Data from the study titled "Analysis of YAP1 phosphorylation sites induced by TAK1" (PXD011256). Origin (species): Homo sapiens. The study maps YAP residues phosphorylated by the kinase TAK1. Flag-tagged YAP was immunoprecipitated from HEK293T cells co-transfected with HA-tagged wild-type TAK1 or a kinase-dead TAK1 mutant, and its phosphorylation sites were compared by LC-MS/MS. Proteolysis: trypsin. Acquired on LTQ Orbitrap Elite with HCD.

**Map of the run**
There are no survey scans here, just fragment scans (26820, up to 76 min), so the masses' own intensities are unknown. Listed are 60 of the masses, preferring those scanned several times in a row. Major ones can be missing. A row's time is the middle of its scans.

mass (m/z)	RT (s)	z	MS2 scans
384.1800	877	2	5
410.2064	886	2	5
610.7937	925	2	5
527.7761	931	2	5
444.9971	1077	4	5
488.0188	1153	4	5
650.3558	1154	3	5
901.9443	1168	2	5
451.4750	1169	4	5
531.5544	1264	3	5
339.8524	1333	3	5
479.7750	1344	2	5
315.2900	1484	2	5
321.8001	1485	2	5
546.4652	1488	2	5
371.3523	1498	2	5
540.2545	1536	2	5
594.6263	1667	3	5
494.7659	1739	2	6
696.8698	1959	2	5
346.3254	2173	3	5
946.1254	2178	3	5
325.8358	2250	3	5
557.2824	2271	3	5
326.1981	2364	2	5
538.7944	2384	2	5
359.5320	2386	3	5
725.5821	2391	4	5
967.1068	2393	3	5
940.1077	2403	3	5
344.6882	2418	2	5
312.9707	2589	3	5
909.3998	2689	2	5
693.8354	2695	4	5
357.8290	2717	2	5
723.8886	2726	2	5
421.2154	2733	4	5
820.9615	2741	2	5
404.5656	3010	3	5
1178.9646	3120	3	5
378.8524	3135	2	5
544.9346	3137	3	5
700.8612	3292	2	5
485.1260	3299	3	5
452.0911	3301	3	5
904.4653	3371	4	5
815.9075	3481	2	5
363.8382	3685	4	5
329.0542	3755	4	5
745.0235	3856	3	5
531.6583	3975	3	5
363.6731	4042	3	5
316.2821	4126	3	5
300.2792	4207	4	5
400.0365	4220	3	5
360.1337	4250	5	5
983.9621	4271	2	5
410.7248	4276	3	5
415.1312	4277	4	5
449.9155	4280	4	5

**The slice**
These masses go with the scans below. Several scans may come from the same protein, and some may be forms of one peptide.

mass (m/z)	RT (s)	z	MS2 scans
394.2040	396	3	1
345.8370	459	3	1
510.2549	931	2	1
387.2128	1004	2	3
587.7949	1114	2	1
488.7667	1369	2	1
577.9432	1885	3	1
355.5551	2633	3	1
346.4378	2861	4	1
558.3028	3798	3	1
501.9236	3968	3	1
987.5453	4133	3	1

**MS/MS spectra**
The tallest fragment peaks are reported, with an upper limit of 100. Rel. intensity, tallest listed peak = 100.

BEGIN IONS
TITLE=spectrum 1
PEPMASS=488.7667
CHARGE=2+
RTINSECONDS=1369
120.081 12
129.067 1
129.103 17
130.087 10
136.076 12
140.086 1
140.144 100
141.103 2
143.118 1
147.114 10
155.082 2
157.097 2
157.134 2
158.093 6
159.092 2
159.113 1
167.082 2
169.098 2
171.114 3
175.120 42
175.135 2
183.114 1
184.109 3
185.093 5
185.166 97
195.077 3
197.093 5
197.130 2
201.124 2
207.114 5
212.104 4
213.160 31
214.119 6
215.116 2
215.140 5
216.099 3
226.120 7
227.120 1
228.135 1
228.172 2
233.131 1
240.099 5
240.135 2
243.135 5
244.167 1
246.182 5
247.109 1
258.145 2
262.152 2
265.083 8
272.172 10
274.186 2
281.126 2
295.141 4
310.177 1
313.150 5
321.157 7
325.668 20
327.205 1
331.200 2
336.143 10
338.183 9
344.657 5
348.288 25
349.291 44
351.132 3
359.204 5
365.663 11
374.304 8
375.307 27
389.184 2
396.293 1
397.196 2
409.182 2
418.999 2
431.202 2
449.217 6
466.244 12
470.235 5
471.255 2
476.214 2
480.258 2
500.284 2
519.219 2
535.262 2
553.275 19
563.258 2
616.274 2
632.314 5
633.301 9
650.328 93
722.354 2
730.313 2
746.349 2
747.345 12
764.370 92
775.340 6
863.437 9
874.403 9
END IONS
Match: LVNPSQYR
Estimated confidence: 99%
Peaks accounted for:
  175.120 y1
  338.183 y2
  466.244 y3
  553.275 y4
  650.328 y5
  325.668 y5²⁺
  764.370 y6
  863.437 y7
  213.160 b2
  327.205 b3
  158.093 y1-NH3
  321.157 y2-NH3
  449.217 y3-NH3
  535.262 y4-H2O
  632.314 y5-H2O
  633.301 y5-NH3
  747.345 y6-NH3
  310.177 b3-NH3
  185.166 a2
  157.097 int PS-CO
  167.082 int PS-H2O
  184.109 int NP-CO
  185.093 int PS
  212.104 int NP
  214.119 int VN
  216.099 int SQ
  295.141 int PSQ-H2O
  313.150 int PSQ
  476.214 int PSQY
  136.076 imm. Y

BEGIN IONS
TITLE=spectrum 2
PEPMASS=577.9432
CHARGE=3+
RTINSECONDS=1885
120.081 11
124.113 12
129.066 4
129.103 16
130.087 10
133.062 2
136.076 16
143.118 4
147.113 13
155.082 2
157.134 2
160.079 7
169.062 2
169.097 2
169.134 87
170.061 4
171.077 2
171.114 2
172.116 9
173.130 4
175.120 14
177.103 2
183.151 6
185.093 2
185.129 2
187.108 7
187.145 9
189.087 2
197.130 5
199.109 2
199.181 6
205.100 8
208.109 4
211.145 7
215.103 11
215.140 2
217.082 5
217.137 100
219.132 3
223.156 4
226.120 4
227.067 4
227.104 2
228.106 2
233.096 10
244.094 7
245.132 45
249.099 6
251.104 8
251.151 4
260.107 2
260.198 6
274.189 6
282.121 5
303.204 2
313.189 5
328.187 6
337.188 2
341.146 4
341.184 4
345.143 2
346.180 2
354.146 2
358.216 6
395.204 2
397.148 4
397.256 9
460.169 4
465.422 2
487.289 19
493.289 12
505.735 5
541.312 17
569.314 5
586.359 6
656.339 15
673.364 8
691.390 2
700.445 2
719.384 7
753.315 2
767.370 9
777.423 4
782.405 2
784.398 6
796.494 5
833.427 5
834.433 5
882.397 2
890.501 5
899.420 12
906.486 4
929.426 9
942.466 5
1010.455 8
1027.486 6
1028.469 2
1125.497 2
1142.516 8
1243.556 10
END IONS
Match: IMIMTDQDQDGSHIK
Estimated confidence: 99%
Peaks accounted for:
  147.113 y1
  260.198 y2
  397.256 y3
  541.312 y5
  656.339 y6
  784.398 y7
  899.420 y8
  1027.486 y9
  1142.516 y10
  1243.556 y11
  245.132 b2
  358.216 b3
  129.103 y1-H2O
  130.087 y1-NH3
  767.370 y7-NH3
  882.397 y8-NH3
  1010.455 y9-NH3
  505.735 y9-NH3²⁺
  1125.497 y10-NH3
  217.137 a2
  282.121 int GSH
  345.143 int TDQ
  346.180 int IMT
  395.204 int GSHI
  397.148 int DGSH
  460.169 int TDQD

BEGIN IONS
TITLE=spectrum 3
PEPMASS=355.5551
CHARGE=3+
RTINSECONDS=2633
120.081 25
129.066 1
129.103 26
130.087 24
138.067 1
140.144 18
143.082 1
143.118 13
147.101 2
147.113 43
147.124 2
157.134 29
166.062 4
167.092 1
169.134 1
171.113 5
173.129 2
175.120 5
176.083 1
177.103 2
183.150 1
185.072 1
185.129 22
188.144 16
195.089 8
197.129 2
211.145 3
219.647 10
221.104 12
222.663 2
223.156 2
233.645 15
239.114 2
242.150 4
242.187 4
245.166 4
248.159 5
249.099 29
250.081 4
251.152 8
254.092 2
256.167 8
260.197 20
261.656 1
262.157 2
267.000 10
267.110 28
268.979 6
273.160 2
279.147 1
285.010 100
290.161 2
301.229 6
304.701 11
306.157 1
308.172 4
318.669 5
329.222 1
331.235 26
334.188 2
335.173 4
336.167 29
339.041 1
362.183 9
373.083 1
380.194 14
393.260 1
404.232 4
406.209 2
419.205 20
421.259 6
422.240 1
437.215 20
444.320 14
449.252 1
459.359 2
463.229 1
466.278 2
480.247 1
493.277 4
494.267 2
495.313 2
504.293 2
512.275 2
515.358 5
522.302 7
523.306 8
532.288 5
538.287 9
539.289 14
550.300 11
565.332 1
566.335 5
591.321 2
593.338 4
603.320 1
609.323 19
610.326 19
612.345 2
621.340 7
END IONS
Match: EHLGLALALK
Estimated confidence: 99%
Peaks accounted for:
  147.113 y1
  260.197 y2
  331.235 y3
  444.320 y4
  222.663 y4²⁺
  515.358 y5
  267.110 b2
  380.194 b3
  437.215 b4
  550.300 b5
  621.340 b6
  129.103 y1-H2O
  130.087 y1-NH3
  242.187 y2-H2O
  249.099 b2-H2O
  362.183 b3-H2O
  419.205 b4-H2O
  532.288 b5-H2O
  239.114 a2
  522.302 a5
  593.338 a6
  242.150 int GLA
  256.167 int ALA
  308.172 int HLG
  421.259 int HLGL

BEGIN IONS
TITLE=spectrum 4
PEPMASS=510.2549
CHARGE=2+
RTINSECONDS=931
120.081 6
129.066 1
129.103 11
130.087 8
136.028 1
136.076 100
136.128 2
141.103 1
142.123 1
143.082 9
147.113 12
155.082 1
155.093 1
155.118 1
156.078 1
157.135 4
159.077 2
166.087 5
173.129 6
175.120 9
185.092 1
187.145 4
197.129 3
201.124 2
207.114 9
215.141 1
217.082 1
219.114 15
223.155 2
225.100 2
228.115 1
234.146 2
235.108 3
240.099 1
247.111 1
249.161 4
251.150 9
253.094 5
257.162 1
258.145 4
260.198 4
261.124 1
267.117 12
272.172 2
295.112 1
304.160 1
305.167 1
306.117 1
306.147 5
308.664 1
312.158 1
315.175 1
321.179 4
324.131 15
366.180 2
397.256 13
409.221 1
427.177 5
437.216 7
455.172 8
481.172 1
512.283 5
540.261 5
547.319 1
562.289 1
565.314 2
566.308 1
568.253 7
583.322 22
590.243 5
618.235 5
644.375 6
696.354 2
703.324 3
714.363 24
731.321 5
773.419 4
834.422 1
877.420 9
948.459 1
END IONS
Match: AAYMADHLK
Estimated confidence: 99%
Peaks accounted for:
  147.113 y1
  260.198 y2
  397.256 y3
  512.283 y4
  583.322 y5
  714.363 y6
  877.420 y7
  948.459 y8
  143.082 b2
  306.147 b3
  129.103 y1-H2O
  130.087 y1-NH3
  565.314 y5-H2O
  696.354 y6-H2O
  207.114 int AY-CO
  223.155 int HL-CO
  225.100 int DH-CO
  235.108 int AY
  251.150 int HL
  253.094 int DH
  267.117 int YM-CO
  295.112 int YM
  324.131 int ADH
  366.180 int DHL
  437.216 int ADHL
  455.172 int MADH
  136.076 imm. Y

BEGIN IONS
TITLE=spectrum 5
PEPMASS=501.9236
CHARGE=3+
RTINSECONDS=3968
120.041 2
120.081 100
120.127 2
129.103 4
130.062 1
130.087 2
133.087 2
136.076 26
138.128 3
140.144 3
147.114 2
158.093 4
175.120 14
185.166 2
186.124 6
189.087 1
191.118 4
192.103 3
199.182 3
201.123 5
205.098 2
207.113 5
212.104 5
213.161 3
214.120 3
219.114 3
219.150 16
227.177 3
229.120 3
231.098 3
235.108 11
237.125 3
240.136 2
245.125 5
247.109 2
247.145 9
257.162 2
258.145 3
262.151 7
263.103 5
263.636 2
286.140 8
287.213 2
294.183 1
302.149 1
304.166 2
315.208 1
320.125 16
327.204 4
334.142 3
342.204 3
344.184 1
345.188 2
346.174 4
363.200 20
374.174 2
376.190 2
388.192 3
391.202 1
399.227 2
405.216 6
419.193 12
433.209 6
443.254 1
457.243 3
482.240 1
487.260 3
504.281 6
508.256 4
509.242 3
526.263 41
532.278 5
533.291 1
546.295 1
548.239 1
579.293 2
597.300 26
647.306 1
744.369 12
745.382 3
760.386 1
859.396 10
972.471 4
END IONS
Match: VFGDILDFAYTSR
Estimated confidence: 99%
Peaks accounted for:
  175.120 y1
  262.151 y2
  363.200 y3
  526.263 y4
  263.636 y4²⁺
  597.300 y5
  744.369 y6
  859.396 y7
  972.471 y8
  247.145 b2
  304.166 b3
  419.193 b4
  532.278 b5
  760.386 b7
  158.093 y1-NH3
  245.125 y2-NH3
  345.188 y3-H2O
  346.174 y3-NH3
  508.256 y4-H2O
  509.242 y4-NH3
  579.293 y5-H2O
  219.150 a2
  391.202 a4
  504.281 a5
  189.087 int TS
  191.118 int FA-CO
  199.182 int IL-CO
  201.123 int DI-CO
  205.098 int FG
  207.113 int AY-CO
  219.114 int FA
  227.177 int IL
  229.120 int DI
  235.108 int AY
  263.103 int DF
  286.140 int GDI
  320.125 int FGD
  334.142 int DFA
  342.204 int DIL
  376.190 int LDF
  399.227 int GDIL
  433.209 int FGDI
  120.081 imm. F
  136.076 imm. Y

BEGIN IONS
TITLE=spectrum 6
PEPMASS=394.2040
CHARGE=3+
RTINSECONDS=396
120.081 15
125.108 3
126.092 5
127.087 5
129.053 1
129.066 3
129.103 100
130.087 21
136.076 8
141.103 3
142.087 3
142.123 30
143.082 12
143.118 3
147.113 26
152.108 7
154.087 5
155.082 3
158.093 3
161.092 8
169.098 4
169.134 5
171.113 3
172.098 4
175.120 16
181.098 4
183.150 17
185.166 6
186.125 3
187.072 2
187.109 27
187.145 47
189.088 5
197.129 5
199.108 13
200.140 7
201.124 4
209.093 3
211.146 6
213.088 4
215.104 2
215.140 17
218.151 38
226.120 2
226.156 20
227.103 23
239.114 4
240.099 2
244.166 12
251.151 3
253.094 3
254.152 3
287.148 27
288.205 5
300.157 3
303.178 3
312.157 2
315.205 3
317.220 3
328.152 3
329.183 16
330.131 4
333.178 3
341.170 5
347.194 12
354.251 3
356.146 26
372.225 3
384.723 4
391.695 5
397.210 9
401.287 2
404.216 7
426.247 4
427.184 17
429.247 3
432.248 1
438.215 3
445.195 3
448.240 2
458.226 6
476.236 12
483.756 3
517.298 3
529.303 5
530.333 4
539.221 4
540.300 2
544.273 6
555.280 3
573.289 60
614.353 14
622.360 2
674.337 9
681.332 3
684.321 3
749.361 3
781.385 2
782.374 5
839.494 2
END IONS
Match: STPLTHDGQPK
Estimated confidence: 90%
Peaks accounted for:
  147.113 y1
  244.166 y2
  372.225 y3
  429.247 y4
  544.273 y5
  681.332 y6
  341.170 y6²⁺
  782.374 y7
  391.695 y7²⁺
  448.240 y8²⁺
  189.088 b2
  129.103 y1-H2O
  130.087 y1-NH3
  226.156 y2-H2O
  161.092 a2

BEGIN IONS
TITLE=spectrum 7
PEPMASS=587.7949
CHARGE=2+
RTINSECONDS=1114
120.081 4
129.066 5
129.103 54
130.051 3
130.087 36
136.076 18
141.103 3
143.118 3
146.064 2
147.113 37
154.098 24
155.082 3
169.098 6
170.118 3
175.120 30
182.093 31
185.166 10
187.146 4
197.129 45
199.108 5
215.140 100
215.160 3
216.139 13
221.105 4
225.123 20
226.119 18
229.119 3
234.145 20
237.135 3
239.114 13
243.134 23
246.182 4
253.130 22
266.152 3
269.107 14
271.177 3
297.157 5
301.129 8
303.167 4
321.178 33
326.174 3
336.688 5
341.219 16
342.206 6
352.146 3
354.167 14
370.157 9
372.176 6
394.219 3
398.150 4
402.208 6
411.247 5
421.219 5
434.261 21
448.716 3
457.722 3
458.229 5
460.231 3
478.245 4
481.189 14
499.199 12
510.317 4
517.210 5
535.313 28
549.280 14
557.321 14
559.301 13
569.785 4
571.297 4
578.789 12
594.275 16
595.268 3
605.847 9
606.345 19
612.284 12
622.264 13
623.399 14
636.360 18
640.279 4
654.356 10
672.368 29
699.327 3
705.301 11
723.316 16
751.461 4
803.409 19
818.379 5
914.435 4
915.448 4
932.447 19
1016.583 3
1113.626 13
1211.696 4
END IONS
Match: ELEMHTISSK
Estimated confidence: 99%
Peaks accounted for:
  147.113 y1
  234.145 y2
  321.178 y3
  434.261 y4
  535.313 y5
  672.368 y6
  336.688 y6²⁺
  803.409 y7
  402.208 y7²⁺
  932.447 y8
  243.134 b2
  372.176 b3
  640.279 b5
  129.103 y1-H2O
  130.087 y1-NH3
  303.167 y3-H2O
  654.356 y6-H2O
  914.435 y8-H2O
  457.722 y8-H2O²⁺
  225.123 b2-H2O
  354.167 b3-H2O
  622.264 b5-H2O
  723.316 b6-H2O
  215.140 a2
  612.284 a5
  578.789 precursor-H2O²⁺
  221.105 int HT-H2O
  239.114 int HT
  269.107 int MH
  352.146 int MHT-H2O
  370.157 int MHT
  398.150 int EMH
  499.199 int EMHT

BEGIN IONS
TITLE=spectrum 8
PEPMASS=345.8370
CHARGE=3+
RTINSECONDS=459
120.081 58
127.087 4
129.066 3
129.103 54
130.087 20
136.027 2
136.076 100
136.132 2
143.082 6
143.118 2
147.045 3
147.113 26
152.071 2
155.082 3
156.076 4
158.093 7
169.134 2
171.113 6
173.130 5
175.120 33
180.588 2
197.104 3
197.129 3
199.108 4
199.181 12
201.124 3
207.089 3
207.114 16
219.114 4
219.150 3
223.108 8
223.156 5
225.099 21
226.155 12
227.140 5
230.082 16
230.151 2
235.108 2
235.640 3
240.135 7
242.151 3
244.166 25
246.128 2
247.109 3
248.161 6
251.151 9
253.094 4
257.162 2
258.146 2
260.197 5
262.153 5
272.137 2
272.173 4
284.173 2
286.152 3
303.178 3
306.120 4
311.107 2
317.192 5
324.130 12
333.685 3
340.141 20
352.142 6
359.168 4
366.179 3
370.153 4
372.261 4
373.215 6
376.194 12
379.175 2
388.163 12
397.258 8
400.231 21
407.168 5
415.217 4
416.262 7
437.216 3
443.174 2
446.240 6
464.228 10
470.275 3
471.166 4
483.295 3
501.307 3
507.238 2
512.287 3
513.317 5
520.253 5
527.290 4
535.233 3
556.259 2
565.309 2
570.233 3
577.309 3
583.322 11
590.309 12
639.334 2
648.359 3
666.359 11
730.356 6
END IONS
Against scan 4, the neutral mass is about 15.99 Da heavier. Recurring here: scan 4's b2, y1, y2, y3, y4 and y5. Moved by the same mass: scan 4's y6 to 730.356.
Match: AAYM[Oxidation]ADHLK
Estimated confidence: 99%
Peaks accounted for:
  147.113 y1
  260.197 y2
  397.258 y3
  512.287 y4
  583.322 y5
  730.356 y6
  143.082 b2
  129.103 y1-H2O
  130.087 y1-NH3
  565.309 y5-H2O
  666.359 y6-CH4SO
  324.130 int ADH
  366.179 int DHL
  437.216 int ADHL
  471.166 int M[Oxidation]ADH
  136.076 imm. Y
Probable second peptide in the scan: HSYFEKPK, charge 3, m/z 345.85; its peaks: b2 225.099, y2 244.166, y3 372.261, b3 388.163, y4 501.307, b4 535.233

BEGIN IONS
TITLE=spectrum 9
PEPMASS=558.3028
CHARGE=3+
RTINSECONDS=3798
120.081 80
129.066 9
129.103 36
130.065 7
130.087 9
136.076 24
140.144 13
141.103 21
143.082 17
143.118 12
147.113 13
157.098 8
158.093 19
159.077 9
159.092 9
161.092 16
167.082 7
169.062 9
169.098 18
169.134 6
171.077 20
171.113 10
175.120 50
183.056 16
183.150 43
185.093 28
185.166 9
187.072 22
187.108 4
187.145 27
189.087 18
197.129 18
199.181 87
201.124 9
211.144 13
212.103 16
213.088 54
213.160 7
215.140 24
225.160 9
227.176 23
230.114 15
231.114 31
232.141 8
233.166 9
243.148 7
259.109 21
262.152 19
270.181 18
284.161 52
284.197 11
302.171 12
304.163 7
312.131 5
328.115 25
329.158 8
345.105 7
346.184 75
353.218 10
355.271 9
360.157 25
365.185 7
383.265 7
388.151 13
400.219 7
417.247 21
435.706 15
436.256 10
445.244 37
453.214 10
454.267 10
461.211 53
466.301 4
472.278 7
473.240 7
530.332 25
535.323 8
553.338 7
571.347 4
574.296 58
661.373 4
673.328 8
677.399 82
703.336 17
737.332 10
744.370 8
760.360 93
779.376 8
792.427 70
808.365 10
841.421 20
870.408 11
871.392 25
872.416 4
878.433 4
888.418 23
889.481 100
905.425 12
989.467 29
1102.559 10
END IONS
Match: STLLGVLTQGELDNGR
Estimated confidence: 99%
Peaks accounted for:
  175.120 y1
  232.141 y2
  346.184 y3
  461.211 y4
  574.296 y5
  703.336 y6
  760.360 y7
  888.418 y8
  989.467 y9
  1102.559 y10
  189.087 b2
  302.171 b3
  472.278 b5
  571.347 b6
  158.093 y1-NH3
  329.158 y3-NH3
  870.408 y8-H2O
  871.392 y8-NH3
  435.706 y8-H2O²⁺
  171.077 b2-H2O
  284.161 b3-H2O
  454.267 b5-H2O
  553.338 b6-H2O
  161.092 a2
  270.181 int LGV
  284.197 int LLG
  383.265 int LLGV
  400.219 int LTQG
Probable second peptide in the scan: QSSFEIPDDVPLPAGWEM[Oxidation]AK, charge 4, m/z 559.02; its peaks: y1 147.113, y3 365.185, y6 737.332, y7 808.365, y8 905.425

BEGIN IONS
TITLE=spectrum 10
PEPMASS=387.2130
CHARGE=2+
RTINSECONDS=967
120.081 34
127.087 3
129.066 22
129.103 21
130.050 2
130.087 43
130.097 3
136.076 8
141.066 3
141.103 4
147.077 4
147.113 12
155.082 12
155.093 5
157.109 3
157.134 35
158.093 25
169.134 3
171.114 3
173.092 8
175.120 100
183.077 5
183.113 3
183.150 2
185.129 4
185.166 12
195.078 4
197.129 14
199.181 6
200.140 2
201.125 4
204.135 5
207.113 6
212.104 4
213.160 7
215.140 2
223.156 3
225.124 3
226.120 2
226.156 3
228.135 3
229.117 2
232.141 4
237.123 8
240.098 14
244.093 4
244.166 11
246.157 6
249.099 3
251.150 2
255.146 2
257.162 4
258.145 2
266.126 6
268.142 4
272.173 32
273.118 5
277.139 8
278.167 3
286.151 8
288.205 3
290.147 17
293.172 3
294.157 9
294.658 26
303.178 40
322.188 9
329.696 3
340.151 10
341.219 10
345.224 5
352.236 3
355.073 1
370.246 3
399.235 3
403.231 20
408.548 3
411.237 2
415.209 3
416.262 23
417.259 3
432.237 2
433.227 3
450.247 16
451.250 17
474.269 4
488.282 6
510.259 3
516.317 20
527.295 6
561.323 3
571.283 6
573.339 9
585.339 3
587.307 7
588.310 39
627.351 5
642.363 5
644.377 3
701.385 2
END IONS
Match: EAGLDLR
Estimated confidence: 99%
Peaks accounted for:
  175.120 y1
  288.205 y2
  403.231 y3
  516.317 y4
  573.339 y5
  644.377 y6
  157.109 y1-H2O
  158.093 y1-NH3
  278.167 y5-H2O²⁺
  627.351 y6-NH3
  183.077 b2-H2O
  240.098 b3-H2O
  173.092 a2

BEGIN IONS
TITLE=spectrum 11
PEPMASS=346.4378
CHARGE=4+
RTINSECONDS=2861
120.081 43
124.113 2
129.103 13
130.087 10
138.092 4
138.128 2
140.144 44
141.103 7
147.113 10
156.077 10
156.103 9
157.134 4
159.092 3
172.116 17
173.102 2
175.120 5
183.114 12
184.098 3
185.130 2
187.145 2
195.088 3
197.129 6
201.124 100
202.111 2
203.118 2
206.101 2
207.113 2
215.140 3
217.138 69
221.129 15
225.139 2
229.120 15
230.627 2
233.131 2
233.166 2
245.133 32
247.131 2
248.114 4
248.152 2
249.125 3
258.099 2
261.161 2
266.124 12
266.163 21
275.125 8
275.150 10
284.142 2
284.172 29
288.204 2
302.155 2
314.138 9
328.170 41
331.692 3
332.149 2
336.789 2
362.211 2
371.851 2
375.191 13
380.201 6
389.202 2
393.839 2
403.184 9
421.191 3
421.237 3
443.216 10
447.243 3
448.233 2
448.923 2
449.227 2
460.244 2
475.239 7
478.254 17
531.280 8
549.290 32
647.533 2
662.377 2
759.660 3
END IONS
Match: MITFIDLAGHHK
Estimated confidence: 99%
Peaks accounted for:
  147.113 y1
  284.172 y2
  478.254 y4
  549.290 y5
  275.150 y5²⁺
  662.377 y6
  331.692 y6²⁺
  389.202 y7²⁺
  245.133 b2
  129.103 y1-H2O
  130.087 y1-NH3
  266.163 y2-H2O
  460.244 y4-H2O
  328.170 b3-H2O
  475.239 b4-H2O
  217.138 a2
  157.134 int LA-CO
  185.130 int LA
  187.145 int IT-CO
  195.088 int GH
  197.129 int IT-H2O
  201.124 int ID-CO
  215.140 int IT
  221.129 int TF-CO
  229.120 int ID
  233.166 int FI-CO
  247.131 int HH-CO
  249.125 int TF
  261.161 int FI
  266.124 int AGH
  275.125 int HH
  332.149 int GHH
  362.211 int ITF
  403.184 int AGHH
  120.081 imm. F

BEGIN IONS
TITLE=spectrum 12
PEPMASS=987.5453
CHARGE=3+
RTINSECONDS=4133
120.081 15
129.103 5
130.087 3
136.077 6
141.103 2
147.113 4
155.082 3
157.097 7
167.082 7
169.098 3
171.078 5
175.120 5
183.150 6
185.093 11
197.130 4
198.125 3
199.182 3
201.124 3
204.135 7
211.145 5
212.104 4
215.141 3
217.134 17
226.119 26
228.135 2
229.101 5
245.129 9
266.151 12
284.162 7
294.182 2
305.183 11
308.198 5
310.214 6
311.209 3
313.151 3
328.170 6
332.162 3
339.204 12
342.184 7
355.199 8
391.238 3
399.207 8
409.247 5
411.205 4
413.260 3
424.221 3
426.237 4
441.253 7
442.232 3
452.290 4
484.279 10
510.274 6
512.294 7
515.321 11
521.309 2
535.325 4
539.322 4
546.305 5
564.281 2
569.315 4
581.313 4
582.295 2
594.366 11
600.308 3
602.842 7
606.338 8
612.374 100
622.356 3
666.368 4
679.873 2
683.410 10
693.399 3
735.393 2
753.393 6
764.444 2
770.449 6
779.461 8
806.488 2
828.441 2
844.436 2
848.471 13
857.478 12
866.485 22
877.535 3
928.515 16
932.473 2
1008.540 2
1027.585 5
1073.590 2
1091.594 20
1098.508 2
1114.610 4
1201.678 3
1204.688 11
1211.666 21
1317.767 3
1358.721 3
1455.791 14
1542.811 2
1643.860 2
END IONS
Match: LPMVAGPLSPQLLTSPFPSVASSAPPLTGK
Estimated confidence: 99%
Peaks accounted for:
  147.113 y1
  204.135 y2
  305.183 y3
  515.321 y5
  612.374 y6
  683.410 y7
  770.449 y8
  857.478 y9
  928.515 y10
  1027.585 y11
  1114.610 y12
  1211.666 y13
  606.338 y13²⁺
  679.873 y14²⁺
  1455.791 y15
  1542.811 y16
  1643.860 y17
  211.145 b2
  342.184 b3
  441.253 b4
  512.294 b5
  569.315 b6
  666.368 b7
  779.461 b8
  866.485 b9
  1091.594 b11
  1204.688 b12
  1317.767 b13
  129.103 y1-H2O
  130.087 y1-NH3
  201.124 y4-NH3²⁺
  594.366 y6-H2O
  848.471 b9-H2O
  1073.590 b11-H2O
  183.150 a2
  413.260 a4
  141.103 int AP-CO
  155.082 int GP
  157.097 int SP-CO
  167.082 int SP-H2O
  169.098 int AP
  185.093 int SP
  197.130 int LT-H2O
  198.125 int PQ-CO
  215.141 int LT
  217.134 int PF-CO
  226.119 int PQ
  228.135 int VAG
  229.101 int PM
  245.129 int PF
  266.151 int APP
  284.162 int PSV
  308.198 int PPL
  313.151 int SPQ
  328.170 int PMV
  332.162 int SPF
  339.204 int PQL
  355.199 int GPLS
  399.207 int PMVA
  409.247 int PPLT
  426.237 int LSPQ
  442.232 int PSVAS
  452.290 int PQLL
  120.081 imm. F

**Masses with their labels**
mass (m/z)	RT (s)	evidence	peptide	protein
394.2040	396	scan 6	STPLTHDGQPK	BBX
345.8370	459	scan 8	AAYM[Oxidation]ADHLK	PATZ1
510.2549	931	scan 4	AAYMADHLK	PATZ1
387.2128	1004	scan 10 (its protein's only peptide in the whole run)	EAGLDLR	PIK3CB (rests on one peptide)
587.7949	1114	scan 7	ELEMHTISSK	PATZ1
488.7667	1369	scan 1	LVNPSQYR	GTPBP2
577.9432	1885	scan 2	IMIMTDQDQDGSHIK	TOP2B (or a close relative)
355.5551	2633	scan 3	EHLGLALALK	GTPBP2
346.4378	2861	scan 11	MITFIDLAGHHK	GTPBP2
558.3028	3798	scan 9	STLLGVLTQGELDNGR	GTPBP2
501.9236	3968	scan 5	VFGDILDFAYTSR	PATZ1
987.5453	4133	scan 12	LPMVAGPLSPQLLTSPFPSVASSAPPLTGK	PATZ1

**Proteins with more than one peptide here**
- Scans 1, 3, 9 and 11: 4 peptides of GTP-binding protein 2 (GTPBP2, Q9BX10). These scans cover residues 74-81, 186-201, 255-266 and 299-308 of its 602 residues.
- Scans 4, 5, 7, 8 and 12: 4 peptides of POZ-, AT hook-, and zinc finger-containing protein 1 (PATZ1, Q9HBE1). These scans cover residues 103-125, 235-264 and 479-487 of its 687 residues.